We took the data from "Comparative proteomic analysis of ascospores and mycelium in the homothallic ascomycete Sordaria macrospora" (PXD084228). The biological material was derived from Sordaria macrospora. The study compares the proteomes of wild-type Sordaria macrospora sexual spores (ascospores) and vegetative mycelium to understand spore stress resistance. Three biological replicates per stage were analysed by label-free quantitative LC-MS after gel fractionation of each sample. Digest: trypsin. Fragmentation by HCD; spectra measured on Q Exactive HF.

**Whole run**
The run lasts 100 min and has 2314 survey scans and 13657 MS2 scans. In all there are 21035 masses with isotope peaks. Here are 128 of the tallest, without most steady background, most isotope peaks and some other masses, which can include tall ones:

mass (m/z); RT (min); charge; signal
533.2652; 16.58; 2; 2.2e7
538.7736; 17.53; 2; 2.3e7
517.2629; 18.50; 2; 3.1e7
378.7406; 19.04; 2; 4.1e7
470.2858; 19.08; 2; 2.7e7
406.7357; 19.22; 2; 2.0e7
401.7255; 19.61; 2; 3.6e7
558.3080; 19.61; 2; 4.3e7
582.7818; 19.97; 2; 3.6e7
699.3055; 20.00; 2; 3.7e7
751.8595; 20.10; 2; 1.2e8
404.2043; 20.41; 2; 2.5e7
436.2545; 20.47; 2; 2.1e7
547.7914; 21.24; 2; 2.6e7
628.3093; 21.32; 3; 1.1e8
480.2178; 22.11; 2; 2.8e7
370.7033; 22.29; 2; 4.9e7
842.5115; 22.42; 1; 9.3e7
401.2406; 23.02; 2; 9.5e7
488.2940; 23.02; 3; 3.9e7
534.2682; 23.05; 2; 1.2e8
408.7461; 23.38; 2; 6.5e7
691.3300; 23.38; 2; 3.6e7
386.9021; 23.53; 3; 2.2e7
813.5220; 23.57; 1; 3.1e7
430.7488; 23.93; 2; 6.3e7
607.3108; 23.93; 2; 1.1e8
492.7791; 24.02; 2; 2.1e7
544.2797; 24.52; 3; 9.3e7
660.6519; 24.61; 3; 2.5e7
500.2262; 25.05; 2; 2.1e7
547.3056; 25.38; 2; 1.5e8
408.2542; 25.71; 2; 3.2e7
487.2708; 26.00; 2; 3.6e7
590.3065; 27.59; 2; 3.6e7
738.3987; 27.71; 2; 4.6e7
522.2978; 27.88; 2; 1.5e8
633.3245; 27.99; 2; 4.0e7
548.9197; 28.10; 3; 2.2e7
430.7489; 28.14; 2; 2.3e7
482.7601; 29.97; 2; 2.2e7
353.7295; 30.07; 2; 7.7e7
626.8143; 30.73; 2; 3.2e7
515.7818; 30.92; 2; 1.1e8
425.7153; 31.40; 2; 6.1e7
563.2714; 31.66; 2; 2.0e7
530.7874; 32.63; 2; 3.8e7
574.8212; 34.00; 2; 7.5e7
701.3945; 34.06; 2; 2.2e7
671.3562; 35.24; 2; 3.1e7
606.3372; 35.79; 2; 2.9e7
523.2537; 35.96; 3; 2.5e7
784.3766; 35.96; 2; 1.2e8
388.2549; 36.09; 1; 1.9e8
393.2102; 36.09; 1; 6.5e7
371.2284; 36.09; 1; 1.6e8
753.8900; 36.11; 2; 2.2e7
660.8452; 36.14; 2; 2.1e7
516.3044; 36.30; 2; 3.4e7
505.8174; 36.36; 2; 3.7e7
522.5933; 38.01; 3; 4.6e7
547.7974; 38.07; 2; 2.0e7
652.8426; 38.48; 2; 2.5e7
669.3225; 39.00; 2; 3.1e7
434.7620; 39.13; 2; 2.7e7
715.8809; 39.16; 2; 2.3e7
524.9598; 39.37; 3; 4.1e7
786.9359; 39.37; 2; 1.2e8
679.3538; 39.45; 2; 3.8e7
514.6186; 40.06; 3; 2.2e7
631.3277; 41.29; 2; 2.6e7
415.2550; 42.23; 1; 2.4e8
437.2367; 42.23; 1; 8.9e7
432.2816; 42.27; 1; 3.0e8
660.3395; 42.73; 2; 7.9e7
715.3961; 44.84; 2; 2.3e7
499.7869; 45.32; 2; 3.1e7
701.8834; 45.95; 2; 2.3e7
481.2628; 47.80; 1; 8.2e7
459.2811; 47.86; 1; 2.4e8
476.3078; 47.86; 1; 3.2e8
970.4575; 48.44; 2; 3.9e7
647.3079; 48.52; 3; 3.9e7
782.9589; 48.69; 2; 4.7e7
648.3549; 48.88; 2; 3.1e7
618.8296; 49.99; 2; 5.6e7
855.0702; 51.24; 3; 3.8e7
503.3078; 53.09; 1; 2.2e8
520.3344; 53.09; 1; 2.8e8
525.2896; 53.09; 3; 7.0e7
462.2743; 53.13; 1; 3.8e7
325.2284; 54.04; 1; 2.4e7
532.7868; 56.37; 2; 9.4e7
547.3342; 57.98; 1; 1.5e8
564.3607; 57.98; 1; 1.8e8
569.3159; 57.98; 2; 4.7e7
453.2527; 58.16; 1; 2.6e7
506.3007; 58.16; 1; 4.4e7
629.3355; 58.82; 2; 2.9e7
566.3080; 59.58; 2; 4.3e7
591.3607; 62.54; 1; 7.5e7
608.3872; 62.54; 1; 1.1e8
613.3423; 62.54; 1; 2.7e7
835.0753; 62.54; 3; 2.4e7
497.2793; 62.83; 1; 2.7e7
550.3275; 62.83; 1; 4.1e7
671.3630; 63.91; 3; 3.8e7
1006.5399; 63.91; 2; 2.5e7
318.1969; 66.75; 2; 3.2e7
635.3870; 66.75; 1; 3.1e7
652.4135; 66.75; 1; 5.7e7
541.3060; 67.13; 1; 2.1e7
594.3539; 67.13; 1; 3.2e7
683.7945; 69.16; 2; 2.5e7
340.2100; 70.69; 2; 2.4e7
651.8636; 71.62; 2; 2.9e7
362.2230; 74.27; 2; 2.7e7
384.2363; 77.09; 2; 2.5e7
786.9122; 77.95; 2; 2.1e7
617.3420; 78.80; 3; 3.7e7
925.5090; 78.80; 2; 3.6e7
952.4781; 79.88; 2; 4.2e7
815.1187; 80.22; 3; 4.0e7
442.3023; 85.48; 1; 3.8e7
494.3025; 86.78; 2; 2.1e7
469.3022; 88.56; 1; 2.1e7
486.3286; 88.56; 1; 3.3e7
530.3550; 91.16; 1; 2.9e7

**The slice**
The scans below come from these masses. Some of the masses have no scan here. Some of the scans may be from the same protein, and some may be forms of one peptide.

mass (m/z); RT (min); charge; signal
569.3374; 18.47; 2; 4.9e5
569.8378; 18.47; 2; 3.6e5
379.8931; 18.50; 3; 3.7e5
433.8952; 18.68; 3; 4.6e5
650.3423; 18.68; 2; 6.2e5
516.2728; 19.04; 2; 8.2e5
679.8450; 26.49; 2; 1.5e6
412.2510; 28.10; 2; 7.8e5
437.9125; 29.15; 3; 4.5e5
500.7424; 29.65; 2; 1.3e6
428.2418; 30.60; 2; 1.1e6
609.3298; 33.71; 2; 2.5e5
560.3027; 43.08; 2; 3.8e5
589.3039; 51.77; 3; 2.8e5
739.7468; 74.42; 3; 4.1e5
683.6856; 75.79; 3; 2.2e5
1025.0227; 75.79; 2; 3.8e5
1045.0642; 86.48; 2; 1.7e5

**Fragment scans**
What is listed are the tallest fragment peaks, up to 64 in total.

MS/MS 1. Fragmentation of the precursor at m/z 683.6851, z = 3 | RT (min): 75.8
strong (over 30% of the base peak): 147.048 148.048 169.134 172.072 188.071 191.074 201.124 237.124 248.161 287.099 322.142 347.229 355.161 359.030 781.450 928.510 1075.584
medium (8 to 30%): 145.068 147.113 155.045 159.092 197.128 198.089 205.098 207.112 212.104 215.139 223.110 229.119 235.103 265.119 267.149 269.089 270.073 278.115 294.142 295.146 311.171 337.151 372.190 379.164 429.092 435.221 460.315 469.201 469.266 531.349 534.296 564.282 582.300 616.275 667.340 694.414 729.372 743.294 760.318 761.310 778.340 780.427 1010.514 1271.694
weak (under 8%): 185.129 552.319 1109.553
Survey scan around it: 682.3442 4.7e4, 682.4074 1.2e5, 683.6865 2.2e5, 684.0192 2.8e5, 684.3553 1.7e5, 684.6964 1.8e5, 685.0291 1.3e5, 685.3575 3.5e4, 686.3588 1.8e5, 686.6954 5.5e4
Marked peaks: y(1)+ +K = 147.113 | y(2)+ +T = 248.161 | y(3)+ +V = 347.229 | y(4)+ +I = 460.315 | y(5)+ +A = 531.349 | y(6)+ +Y = 694.414 | y(7)+ +S = 781.450 | y(8)+ +F = 928.510 | y(9)+ +F = 1075.584 | y(11)+ +PV = 1271.694 | b(2)+ +GN = 172.072 | b(3)+ +D = 287.099 | b(7)+ = 778.340 | b(2)-NH3+ = 155.045 | b(3)-H2O+ = 269.089 | b(3)-NH3+ = 270.073 | b(7)-NH3+ = 761.310 | int(NPV) = 311.171 | int(SYA) = 322.142 | int(TYN) = 379.164 | int(SYAI) = 435.221
Interpretation: GNDITYNPVFFSYAIVTK (prob. 0.99)

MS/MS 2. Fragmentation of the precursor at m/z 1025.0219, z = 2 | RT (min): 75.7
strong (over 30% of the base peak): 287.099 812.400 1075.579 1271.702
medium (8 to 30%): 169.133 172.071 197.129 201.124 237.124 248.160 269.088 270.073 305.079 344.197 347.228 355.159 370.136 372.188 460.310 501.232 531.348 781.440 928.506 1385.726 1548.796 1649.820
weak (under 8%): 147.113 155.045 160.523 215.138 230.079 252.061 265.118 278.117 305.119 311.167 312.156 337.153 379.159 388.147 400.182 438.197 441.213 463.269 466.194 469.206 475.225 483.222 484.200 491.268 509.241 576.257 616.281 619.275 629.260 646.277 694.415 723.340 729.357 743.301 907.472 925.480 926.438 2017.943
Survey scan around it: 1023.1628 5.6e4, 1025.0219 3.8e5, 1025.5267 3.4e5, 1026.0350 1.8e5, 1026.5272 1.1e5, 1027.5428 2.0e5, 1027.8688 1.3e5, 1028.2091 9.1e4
Same neutral mass as scan 1, at another charge and at about the same time. Recurring here: scan 1's y(3)+, y(4)+, y(5)+, y(6)+, y(7)+, y(8)+, y(9)+ and y(11)+.
Marked peaks: y(1)+ +K = 147.113 | y(2)+ +T = 248.160 | y(3)+ +V = 347.228 | y(4)+ +I = 460.310 | y(5)+ +A = 531.348 | y(6)+ +Y = 694.415 | y(7)+ +S = 781.440 | y(8)+ +F = 928.506 | y(9)+ +F = 1075.579 | y(11)+ +PV = 1271.702 | y(12)+ +N = 1385.726 | y(13)+ +Y = 1548.796 | b(2)+ +GN = 172.071 | b(3)+ +D = 287.099 | b(4)+ +I = 400.182 | b(5)+ +T = 501.232 | b(2)-NH3+ = 155.045 | b(3)-H2O+ = 269.088 | b(3)-NH3+ = 270.073 | b(5)-H2O+ = 483.222 | b(5)-NH3+ = 484.200 | b(6)-H2O+ = 646.277 | a(4)+ = 372.188 | int(PV-CO) = 169.133 | int(PV) = 197.129 | int(VT) = 201.124 | int(IT) = 215.138 | int(ND) = 230.079 | int(TY-CO) = 237.124 | int(TY) = 265.118 | int(PVF) = 344.197 | int(TYN) = 379.159 | int(FSYA) = 469.206 | int(PVFF) = 491.268
Interpretation: GNDITYNPVFFSYAIVTK (prob. 0.99)

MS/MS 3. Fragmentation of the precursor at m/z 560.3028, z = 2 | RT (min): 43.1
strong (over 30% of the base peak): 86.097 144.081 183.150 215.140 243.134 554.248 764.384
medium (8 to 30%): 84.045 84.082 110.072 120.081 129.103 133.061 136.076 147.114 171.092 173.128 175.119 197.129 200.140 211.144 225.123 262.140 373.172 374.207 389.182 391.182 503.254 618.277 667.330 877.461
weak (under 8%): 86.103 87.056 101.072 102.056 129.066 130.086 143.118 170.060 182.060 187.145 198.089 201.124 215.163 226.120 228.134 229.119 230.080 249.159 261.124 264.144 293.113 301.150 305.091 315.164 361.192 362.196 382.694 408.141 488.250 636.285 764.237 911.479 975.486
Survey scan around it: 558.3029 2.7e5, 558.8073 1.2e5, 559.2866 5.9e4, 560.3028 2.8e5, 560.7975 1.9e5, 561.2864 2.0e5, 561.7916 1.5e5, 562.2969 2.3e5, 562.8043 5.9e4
Marked peaks: y(1)+ +K = 147.114 | y(2)+ +D = 262.140 | y(3)+ +E = 391.182 | y(4)+ +Y = 554.248 | y(5)+ +L = 667.330 | y(6)+ +P = 764.384 | y(6)++ = 382.694 | y(7)+ +L = 877.461 | b(2)+ +EL = 243.134 | y(1)-H2O+ = 129.103 | y(1)-NH3+ = 130.086 | y(3)-H2O+ = 373.172 | b(2)-H2O+ = 225.123 | a(1)+ = 102.056 | a(2)+ = 215.140 | int(LP-CO) = 183.150 | int(LP) = 211.144 | int(YE) = 293.113 | int(PLY) = 374.207 | int(YED) = 408.141 | int(PLYE) = 503.254 | int(PLYED) = 618.277 | immonium E-H2O = 84.045 | immonium K-NH3 = 84.082 | immonium L/I = 86.097 | immonium Y = 136.076
Interpretation: ELLPLYEDK (prob. 0.99)

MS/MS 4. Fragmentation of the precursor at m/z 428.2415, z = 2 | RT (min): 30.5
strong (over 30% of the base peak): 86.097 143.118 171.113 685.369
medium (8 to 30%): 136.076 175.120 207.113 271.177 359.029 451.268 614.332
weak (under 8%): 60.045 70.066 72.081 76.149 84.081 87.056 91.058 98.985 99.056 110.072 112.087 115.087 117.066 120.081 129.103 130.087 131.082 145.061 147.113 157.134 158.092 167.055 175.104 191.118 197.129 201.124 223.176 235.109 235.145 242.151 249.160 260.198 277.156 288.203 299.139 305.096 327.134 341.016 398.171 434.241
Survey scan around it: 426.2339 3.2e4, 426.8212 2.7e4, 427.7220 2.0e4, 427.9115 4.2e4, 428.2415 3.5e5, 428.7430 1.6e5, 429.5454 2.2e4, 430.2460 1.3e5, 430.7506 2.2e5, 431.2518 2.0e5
Marked peaks: y(1)+ +R = 175.120 | y(2)+ +L = 288.203 | y(3)+ +Y = 451.268 | y(4)+ +Y = 614.332 | y(5)+ +A = 685.369 | b(2)+ +GL = 171.113 | b(3)+ +A = 242.151 | y(1)-NH3+ = 158.092 | y(2)-NH3+ = 271.177 | y(3)-NH3+ = 434.241 | a(2)+ = 143.118 | int(AY-CO) = 207.113 | int(AY) = 235.109 | int(YL-CO) = 249.160 | int(YL) = 277.156 | int(YY-CO) = 299.139 | int(YY) = 327.134 | int(AYY) = 398.171 | immonium L/I = 86.097 | immonium R-NH3 = 112.087 | immonium Y = 136.076
Interpretation: GLAYYLR (prob. 0.99)

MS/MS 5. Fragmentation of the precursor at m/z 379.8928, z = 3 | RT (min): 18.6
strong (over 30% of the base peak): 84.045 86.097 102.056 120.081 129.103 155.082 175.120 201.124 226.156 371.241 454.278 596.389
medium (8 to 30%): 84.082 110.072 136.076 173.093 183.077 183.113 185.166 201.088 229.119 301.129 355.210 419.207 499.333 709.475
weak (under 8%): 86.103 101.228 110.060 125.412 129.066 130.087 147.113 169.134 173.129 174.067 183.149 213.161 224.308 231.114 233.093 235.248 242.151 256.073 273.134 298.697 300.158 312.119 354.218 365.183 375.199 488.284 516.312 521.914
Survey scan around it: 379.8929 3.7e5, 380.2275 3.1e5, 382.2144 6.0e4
Marked peaks: y(1)+ +R = 175.120 | y(3)+ +PV = 371.241 | y(4)+ +K = 499.333 | y(5)+ +P = 596.389 | y(5)++ = 298.697 | y(6)+ +L = 709.475 | b(2)+ +EA = 201.088 | y(3)-NH3+ = 354.218 | b(2)-H2O+ = 183.077 | b(3)-H2O+ = 312.119 | a(1)+ = 102.056 | a(2)+ = 173.093 | int(VL-CO) = 185.166 | int(EV-CO) = 201.124 | int(VL) = 213.161 | int(PK) = 226.156 | int(EV) = 229.119 | int(AEV) = 300.158 | immonium E-H2O = 84.045 | immonium K-NH3 = 84.082 | immonium L/I = 86.097
Interpretation: EAEVLPKPVR (prob. 0.99)

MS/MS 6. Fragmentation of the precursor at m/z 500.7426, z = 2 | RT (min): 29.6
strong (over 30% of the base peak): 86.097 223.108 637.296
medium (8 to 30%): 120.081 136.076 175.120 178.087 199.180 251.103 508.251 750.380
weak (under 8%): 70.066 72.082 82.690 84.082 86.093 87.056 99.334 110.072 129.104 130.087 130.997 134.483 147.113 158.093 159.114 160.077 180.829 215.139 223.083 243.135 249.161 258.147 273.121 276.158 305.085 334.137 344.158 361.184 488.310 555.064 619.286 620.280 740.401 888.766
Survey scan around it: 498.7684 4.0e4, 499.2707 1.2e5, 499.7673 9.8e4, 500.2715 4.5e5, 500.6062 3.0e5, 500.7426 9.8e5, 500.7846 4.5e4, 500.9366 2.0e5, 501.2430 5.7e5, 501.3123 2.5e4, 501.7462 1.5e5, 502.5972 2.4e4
Marked peaks: y(1)+ +R = 175.120 | y(3)+ +AD = 361.184 | y(4)+ +F = 508.251 | y(5)+ +E = 637.296 | y(6)+ +I = 750.380 | b(2)+ +SY = 251.103 | y(1)-NH3+ = 158.093 | y(2)-NH3+ = 273.121 | y(3)-NH3+ = 344.158 | y(5)-H2O+ = 619.286 | a(2)+ = 223.108 | int(IE-CO) = 215.139 | int(IE) = 243.135 | immonium L/I = 86.097 | immonium F = 120.081 | immonium Y = 136.076
Interpretation: SYIEFADR (prob. 0.99)

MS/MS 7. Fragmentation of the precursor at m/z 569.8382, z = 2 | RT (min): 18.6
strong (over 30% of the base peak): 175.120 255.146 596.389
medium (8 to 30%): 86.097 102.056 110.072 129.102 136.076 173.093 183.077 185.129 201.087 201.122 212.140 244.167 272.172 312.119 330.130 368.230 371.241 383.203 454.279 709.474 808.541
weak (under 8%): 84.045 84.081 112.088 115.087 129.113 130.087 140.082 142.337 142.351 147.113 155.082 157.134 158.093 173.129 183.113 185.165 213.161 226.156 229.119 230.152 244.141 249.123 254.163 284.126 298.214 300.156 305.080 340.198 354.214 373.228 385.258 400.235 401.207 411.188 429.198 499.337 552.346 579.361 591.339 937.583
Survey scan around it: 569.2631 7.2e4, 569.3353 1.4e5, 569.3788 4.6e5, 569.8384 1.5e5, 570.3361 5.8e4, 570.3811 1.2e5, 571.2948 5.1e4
Marked peaks: y(1)+ +R = 175.120 | y(3)+ +PV = 371.241 | y(4)+ +K = 499.337 | y(5)+ +P = 596.389 | y(6)+ +L = 709.474 | y(7)+ +V = 808.541 | y(8)+ +E = 937.583 | b(2)+ +EA = 201.087 | b(3)+ +E = 330.130 | b(4)+ +V = 429.198 | y(1)-NH3+ = 158.093 | y(3)-NH3+ = 354.214 | y(5)-NH3+ = 579.361 | b(2)-H2O+ = 183.077 | b(3)-H2O+ = 312.119 | b(4)-H2O+ = 411.188 | a(1)+ = 102.056 | a(2)+ = 173.093 | a(4)+ = 401.207 | int(VL-CO) = 185.165 | int(EV-CO) = 201.122 | int(VL) = 213.161 | int(PK) = 226.156 | int(EV) = 229.119 | int(AEV) = 300.156 | immonium E-H2O = 84.045 | immonium K-NH3 = 84.081 | immonium L/I = 86.097 | immonium R-NH3 = 112.088 | immonium R = 129.113
Interpretation: EAEVLPKPVR isolated at M+1 (prob. 0.98)

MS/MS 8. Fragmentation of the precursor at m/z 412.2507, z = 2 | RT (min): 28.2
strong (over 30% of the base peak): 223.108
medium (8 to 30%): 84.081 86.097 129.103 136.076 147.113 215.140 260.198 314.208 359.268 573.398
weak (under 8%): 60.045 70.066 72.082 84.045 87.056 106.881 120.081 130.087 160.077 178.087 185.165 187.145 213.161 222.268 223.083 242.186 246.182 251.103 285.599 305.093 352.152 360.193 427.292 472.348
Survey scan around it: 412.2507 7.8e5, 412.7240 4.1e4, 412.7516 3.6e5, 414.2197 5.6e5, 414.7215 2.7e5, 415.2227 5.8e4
Marked peaks: y(1)+ +K = 147.113 | y(2)+ +L = 260.198 | y(3)+ +V = 359.268 | y(4)+ +L = 472.348 | y(5)+ +T = 573.398 | b(2)+ +SY = 251.103 | b(3)+ +T = 352.152 | y(1)-H2O+ = 129.103 | y(1)-NH3+ = 130.087 | y(2)-H2O+ = 242.186 | a(1)+ = 60.045 | a(2)+ = 223.108 | int(LV-CO) = 185.165 | int(TL-CO) = 187.145 | int(LV) = 213.161 | int(TL) = 215.140 | int(TLV) = 314.208 | int(TLVL) = 427.292 | immonium V = 72.082 | immonium K-NH3 = 84.081 | immonium L/I = 86.097 | immonium Y = 136.076
Interpretation: SYTLVLK (prob. 0.99)

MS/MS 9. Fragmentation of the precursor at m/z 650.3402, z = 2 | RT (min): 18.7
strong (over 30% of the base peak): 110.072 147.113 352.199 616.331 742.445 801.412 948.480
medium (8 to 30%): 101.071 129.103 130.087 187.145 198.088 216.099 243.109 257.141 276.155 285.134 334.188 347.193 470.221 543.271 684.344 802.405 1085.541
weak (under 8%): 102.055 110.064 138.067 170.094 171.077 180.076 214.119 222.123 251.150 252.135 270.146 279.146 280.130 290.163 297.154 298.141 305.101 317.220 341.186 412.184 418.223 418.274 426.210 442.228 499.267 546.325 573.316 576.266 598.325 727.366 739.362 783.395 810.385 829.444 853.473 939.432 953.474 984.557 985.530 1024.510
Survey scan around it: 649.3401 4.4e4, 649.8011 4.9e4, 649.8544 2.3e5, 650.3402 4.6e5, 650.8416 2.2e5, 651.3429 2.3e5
Marked peaks: y(1)+ +K = 147.113 | y(2)+ +E = 276.155 | y(3)+ +A = 347.193 | y(4)+ +A = 418.223 | y(6)+ +PT = 616.331 | y(8)+ +GQ = 801.412 | y(9)+ +F = 948.480 | y(10)+ +H = 1085.541 | y(10)++ = 543.271 | b(3)+ +TLH = 352.199 | b(4)+ +F = 499.267 | b(6)+ +GQ = 684.344 | b(9)+ +PTA = 953.474 | b(10)+ +A = 1024.510 | y(1)-H2O+ = 129.103 | y(1)-NH3+ = 130.087 | y(6)-H2O+ = 598.325 | y(7)-NH3+ = 727.366 | y(8)-H2O+ = 783.395 | b(3)-H2O+ = 334.188 | a(2)+ = 187.145 | int(LH) = 251.150 | int(PTA-H2O) = 252.135 | int(HF-CO) = 257.141 | int(PTA) = 270.146 | int(HF) = 285.134 | immonium Q = 101.071 | immonium E = 102.055 | immonium H = 110.072
Interpretation: TLHFGQPTAAEK (prob. 0.99)

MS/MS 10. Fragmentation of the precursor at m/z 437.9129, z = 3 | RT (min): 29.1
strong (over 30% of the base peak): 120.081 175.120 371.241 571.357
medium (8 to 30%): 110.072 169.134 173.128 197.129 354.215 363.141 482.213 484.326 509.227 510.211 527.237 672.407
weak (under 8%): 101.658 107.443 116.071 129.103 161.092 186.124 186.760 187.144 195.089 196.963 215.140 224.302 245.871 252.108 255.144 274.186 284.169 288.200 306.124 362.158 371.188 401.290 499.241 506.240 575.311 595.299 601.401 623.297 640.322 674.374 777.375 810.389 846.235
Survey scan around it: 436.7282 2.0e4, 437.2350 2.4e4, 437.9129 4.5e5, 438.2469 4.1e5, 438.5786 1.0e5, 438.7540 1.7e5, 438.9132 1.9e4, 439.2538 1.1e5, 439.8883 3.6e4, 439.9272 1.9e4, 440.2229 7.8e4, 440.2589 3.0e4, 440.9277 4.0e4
Marked peaks: y(1)+ +R = 175.120 | y(2)+ +V = 274.186 | y(3)+ +P = 371.241 | y(3)++ = 186.124 | y(4)+ +L = 484.326 | y(5)+ +S = 571.357 | y(6)+ +T = 672.407 | b(5)+ = 527.237 | b(6)+ +I = 640.322 | b(7)++ +T = 371.188 | y(3)-NH3+ = 354.215 | b(3)-NH3+ = 306.124 | b(4)-H2O+ = 362.158 | b(4)-NH3+ = 363.141 | b(5)-H2O+ = 509.227 | b(5)-NH3+ = 510.211 | b(6)-NH3+ = 623.297 | b(8)-H2O+ = 810.389 | a(5)+ = 499.241 | int(PV-CO) = 169.134 | int(IT-CO) = 187.144 | int(GH) = 195.089 | int(PV) = 197.129 | int(IT) = 215.140 | int(GHG) = 252.108 | immonium H = 110.072 | immonium F = 120.081
Interpretation: QGHGFITSLPVR (prob. 0.99)

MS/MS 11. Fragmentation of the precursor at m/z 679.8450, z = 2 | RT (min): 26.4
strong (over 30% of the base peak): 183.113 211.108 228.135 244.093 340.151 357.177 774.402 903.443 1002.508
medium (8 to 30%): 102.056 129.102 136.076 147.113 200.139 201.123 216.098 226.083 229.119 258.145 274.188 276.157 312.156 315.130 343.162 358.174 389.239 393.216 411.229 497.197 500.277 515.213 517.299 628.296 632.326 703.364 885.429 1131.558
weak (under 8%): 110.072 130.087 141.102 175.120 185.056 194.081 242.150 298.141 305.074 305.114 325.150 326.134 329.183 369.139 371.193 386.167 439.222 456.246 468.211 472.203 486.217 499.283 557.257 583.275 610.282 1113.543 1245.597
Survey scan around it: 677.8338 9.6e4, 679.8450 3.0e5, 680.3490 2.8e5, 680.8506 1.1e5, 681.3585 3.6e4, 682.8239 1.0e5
Marked peaks: y(1)+ +K = 147.113 | y(2)+ +E = 276.157 | y(3)+ +L = 389.239 | y(4)+ +Q = 517.299 | y(5)+ +D = 632.326 | y(6)+ +A = 703.364 | y(7)+ +A = 774.402 | y(8)+ +E = 903.443 | y(9)+ +V = 1002.508 | y(10)+ +E = 1131.558 | y(11)+ +N = 1245.597 | b(2)+ +LN = 228.135 | b(3)+ +E = 357.177 | b(4)+ +V = 456.246 | y(1)-H2O+ = 129.102 | y(1)-NH3+ = 130.087 | y(2)-H2O+ = 258.145 | y(4)-H2O+ = 499.283 | y(4)-NH3+ = 500.277 | y(8)-H2O+ = 885.429 | y(10)-H2O+ = 1113.543 | b(2)-NH3+ = 211.108 | b(3)-NH3+ = 340.151 | b(4)-NH3+ = 439.222 | a(2)+ = 200.139 | a(3)+ = 329.183 | int(EV-CO) = 201.123 | int(NE-CO) = 216.098 | int(NE-H2O) = 226.083 | int(EV) = 229.119 | int(QL) = 242.150 | int(NE) = 244.093 | int(ADQ) = 315.130 | int(NEV-H2O) = 325.150 | int(NEV) = 343.162 | int(QLE) = 371.193 | int(AADQ) = 386.167 | int(NEVE) = 472.203 | int(DQLE) = 486.217 | immonium E = 102.056
Interpretation: LNEVEAADQLEK (prob. 0.99)

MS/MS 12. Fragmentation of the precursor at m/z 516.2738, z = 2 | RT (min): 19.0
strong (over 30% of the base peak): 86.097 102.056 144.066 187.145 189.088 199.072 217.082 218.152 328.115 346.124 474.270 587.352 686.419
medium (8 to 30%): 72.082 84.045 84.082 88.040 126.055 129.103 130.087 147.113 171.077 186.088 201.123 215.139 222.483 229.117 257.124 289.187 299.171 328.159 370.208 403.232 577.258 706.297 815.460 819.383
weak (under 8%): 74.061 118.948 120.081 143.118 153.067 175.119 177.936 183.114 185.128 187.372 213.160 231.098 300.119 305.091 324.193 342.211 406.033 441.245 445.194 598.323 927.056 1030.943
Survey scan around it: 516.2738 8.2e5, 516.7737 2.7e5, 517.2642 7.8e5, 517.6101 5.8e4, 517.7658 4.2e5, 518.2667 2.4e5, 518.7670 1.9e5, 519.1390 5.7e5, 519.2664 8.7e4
Marked peaks: y(1)+ +K = 147.113 | y(2)+ +A = 218.152 | y(3)+ +A = 289.187 | y(4)+ +N = 403.232 | y(5)+ +A = 474.270 | y(6)+ +L = 587.352 | y(7)+ +V = 686.419 | y(8)+ +E = 815.460 | b(2)+ +DT = 217.082 | b(3)+ +E = 346.124 | b(4)+ +V = 445.194 | y(1)-H2O+ = 129.103 | y(1)-NH3+ = 130.087 | y(2)-NH3+ = 201.123 | b(2)-H2O+ = 199.072 | b(3)-H2O+ = 328.115 | a(1)+ = 88.040 | a(2)+ = 189.088 | int(LA) = 185.128 | int(AN) = 186.088 | int(VL) = 213.160 | int(EV) = 229.117 | int(TE) = 231.098 | int(ANA) = 257.124 | int(LAN) = 299.171 | int(LANA) = 370.208 | immonium V = 72.082 | immonium T = 74.061 | immonium E-H2O = 84.045 | immonium K-NH3 = 84.082 | immonium L/I = 86.097 | immonium E = 102.056
Interpretation: DTEVLANAAK (prob. 0.99)

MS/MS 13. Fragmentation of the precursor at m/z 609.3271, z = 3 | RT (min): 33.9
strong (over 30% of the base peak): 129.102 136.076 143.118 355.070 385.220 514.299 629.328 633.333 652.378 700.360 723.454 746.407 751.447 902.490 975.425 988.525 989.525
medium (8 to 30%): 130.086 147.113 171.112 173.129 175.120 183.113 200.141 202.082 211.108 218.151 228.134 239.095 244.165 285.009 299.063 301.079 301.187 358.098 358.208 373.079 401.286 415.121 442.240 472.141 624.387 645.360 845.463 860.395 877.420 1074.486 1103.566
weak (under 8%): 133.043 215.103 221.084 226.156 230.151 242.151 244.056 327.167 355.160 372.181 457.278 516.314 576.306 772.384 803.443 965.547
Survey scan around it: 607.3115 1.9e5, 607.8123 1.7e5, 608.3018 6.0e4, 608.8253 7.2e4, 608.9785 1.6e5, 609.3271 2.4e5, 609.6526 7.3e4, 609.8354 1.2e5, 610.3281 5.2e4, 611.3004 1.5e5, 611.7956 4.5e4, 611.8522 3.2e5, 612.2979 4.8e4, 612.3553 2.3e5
Marked peaks: no assignments
Interpretation: no confident match

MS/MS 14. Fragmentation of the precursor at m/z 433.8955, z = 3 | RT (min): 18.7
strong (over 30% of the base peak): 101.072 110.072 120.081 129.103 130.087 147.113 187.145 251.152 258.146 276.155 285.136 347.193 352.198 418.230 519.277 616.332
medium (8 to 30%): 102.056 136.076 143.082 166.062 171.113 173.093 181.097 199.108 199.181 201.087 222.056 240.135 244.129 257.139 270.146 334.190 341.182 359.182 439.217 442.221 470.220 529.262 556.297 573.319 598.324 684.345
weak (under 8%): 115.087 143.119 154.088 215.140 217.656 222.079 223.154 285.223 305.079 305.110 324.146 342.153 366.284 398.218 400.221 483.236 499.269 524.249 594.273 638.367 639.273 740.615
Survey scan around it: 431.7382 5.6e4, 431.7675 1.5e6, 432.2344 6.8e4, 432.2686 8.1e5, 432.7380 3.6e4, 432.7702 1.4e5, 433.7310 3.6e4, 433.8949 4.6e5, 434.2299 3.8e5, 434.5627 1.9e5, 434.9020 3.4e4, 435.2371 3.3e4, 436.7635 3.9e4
The same neutral mass as scan 9, in a different charge state and at about the same time. Recurring here: scan 9's b(3)+, b(4)+, b(6)+, y(1)+, y(2)+, y(3)+, y(4)+ and y(6)+.
Marked peaks: y(1)+ +K = 147.113 | y(2)+ +E = 276.155 | y(3)+ +A = 347.193 | y(4)+ +A = 418.230 | y(5)+ +T = 519.277 | y(6)+ +P = 616.332 | b(2)+ +TL = 215.140 | b(3)+ +H = 352.198 | b(4)+ +F = 499.269 | b(5)+ +G = 556.297 | b(6)+ +Q = 684.345 | y(1)-H2O+ = 129.103 | y(1)-NH3+ = 130.087 | y(2)-H2O+ = 258.146 | y(4)-H2O+ = 400.221 | y(6)-H2O+ = 598.324 | b(3)-H2O+ = 334.190 | a(2)+ = 187.145 | int(AA-CO) = 115.087 | int(AA) = 143.082 | int(PT-CO) = 171.113 | int(TA) = 173.093 | int(PT-H2O) = 181.097 | int(PT) = 199.108 | int(AE) = 201.087 | int(LH-CO) = 223.154 | int(TAA) = 244.129 | int(LH) = 251.152 | int(HF-CO) = 257.139 | int(PTA) = 270.146 | int(HF) = 285.136 | int(PTAA) = 341.182 | int(LHF) = 398.218 | immonium Q = 101.072 | immonium E = 102.056 | immonium H = 110.072 | immonium F = 120.081
Interpretation: TLHFGQPTAAEK (prob. 0.99)

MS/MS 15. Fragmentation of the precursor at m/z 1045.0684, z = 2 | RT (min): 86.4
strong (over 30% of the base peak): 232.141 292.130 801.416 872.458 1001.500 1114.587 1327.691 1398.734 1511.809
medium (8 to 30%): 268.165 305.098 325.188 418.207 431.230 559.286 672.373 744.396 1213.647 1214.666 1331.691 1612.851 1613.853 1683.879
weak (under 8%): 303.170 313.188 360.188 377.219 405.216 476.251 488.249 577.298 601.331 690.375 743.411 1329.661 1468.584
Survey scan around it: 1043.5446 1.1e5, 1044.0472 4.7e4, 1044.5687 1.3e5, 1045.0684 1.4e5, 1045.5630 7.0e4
Marked peaks: y(2)+ +GR = 232.141 | y(4)+ +AD = 418.207 | y(7)+ +LNV = 744.396 | y(8)+ +G = 801.416 | y(9)+ +A = 872.458 | y(10)+ +E = 1001.500 | y(11)+ +I = 1114.587 | y(12)+ +V = 1213.647 | y(13)+ +N = 1327.691 | y(14)+ +A = 1398.734 | y(15)+ +L = 1511.809 | y(16)+ +T = 1612.851 | y(17)+ +A = 1683.879 | b(3)+ +GAY = 292.130 | b(4)+ +L = 405.216 | b(5)+ +A = 476.251 | b(6)+ +T = 577.298 | b(7)+ +L = 690.375 | b(6)-H2O+ = 559.286 | b(7)-H2O+ = 672.373 | b(8)-H2O+ = 743.411 | a(4)+ = 377.219 | y(16)+ M+1 = 1613.853
Interpretation: GAYLATLANVIEAGLNVADGR isolated at M+1 (prob. 0.99)

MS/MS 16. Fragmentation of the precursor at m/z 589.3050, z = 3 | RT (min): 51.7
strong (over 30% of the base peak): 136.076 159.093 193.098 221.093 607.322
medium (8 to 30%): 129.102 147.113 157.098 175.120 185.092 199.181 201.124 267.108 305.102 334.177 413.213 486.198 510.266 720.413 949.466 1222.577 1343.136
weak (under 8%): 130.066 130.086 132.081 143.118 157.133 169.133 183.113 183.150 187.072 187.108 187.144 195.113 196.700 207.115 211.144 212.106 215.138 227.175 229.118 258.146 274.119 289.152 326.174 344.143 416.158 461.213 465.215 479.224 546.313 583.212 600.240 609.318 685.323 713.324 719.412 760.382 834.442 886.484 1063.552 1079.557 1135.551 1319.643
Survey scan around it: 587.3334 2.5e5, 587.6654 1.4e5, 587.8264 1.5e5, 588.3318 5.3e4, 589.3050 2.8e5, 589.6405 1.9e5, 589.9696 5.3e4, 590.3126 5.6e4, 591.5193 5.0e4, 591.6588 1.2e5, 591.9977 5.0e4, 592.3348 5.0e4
Marked peaks: y(1)+ +K = 147.113 | y(3)+ +HE = 413.213 | y(3)++ = 207.115 | y(4)+ +P = 510.266 | y(5)+ +P = 607.322 | y(6)+ +L = 720.413 | y(7)+ +N = 834.442 | y(8)+ +D = 949.466 | y(9)+ +W = 1135.551 | y(10)+ +S = 1222.577 | y(11)+ +P = 1319.643 | b(2)+ +GY = 221.093 | b(3)+ +I = 334.177 | y(1)-H2O+ = 129.102 | y(1)-NH3+ = 130.086 | y(2)-H2O+ = 258.146 | y(2)-NH3++ = 130.066 | a(2)+ = 193.098 | int(PS-CO) = 157.098 | int(LP-CO) = 183.150 | int(PS) = 185.092 | int(PP) = 195.113 | int(IL-CO) = 199.181 | int(LP) = 211.144 | int(IL) = 227.175 | int(HE) = 267.108 | int(SW) = 274.119 | int(WDN) = 416.158 | int(PPHE) = 461.213 | int(PSWD) = 486.198 | int(PSWDN) = 600.240 | int(PSWDNL) = 713.324 | immonium Y = 136.076 | immonium W = 159.093
Interpretation: GYILPSWDNLPPHEK (prob. 0.99)

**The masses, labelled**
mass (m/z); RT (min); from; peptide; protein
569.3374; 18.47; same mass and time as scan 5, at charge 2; EAEVLPKPVR; Rhodanese domain-containing protein (A0A8S8ZIZ9)
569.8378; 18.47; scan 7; EAEVLPKPVR isolated at M+1; Rhodanese domain-containing protein (A0A8S8ZIZ9)
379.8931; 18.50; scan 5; EAEVLPKPVR; Rhodanese domain-containing protein (A0A8S8ZIZ9)
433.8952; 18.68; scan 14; TLHFGQPTAAEK; Probable Xaa-Pro aminopeptidase P (A0A8S8ZKU6)
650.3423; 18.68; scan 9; TLHFGQPTAAEK; Probable Xaa-Pro aminopeptidase P (A0A8S8ZKU6)
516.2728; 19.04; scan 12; DTEVLANAAK; Probable Xaa-Pro aminopeptidase P (A0A8S8ZKU6)
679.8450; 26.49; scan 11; LNEVEAADQLEK; Probable Xaa-Pro aminopeptidase P (A0A8S8ZKU6)
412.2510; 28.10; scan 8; SYTLVLK; Probable Xaa-Pro aminopeptidase P (A0A8S8ZKU6)
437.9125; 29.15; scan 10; QGHGFITSLPVR; Rhodanese domain-containing protein (A0A8S8ZIZ9)
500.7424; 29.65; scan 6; SYIEFADR; Rhodanese domain-containing protein (A0A8S8ZIZ9)
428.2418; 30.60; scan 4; GLAYYLR; Rhodanese domain-containing protein (A0A8S8ZIZ9)
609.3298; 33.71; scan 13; unlabelled; -
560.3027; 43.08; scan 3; ELLPLYEDK; Matrin-type domain-containing protein (A0A8S9A477)
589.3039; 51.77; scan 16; GYILPSWDNLPPHEK; Rhodanese domain-containing protein (A0A8S8ZIZ9)
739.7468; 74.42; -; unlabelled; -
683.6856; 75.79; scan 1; GNDITYNPVFFSYAIVTK; Probable Xaa-Pro aminopeptidase P (A0A8S8ZKU6)
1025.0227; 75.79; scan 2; GNDITYNPVFFSYAIVTK; Probable Xaa-Pro aminopeptidase P (A0A8S8ZKU6)
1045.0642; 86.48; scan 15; GAYLATLANVIEAGLNVADGR isolated at M+1; Rhodanese domain-containing protein (A0A8S8ZIZ9)

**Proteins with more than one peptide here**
- Scans 1, 2, 8, 9, 11, 12 and 14: 5 peptides of Probable Xaa-Pro aminopeptidase P (SMACR_08089, A0A8S8ZKU6). These scans cover residues 280-297, 333-342, 424-435, 497-508 and 510-516 of its 685 residues.
- Scans 4, 5, 6, 7, 10, 15 and 16: 6 peptides of Rhodanese domain-containing protein (SMACR_02292, A0A8S8ZIZ9). These scans cover residues 60-67, 70-76, 225-245, 311-320, 359-373 and 380-391 of its 574 residues.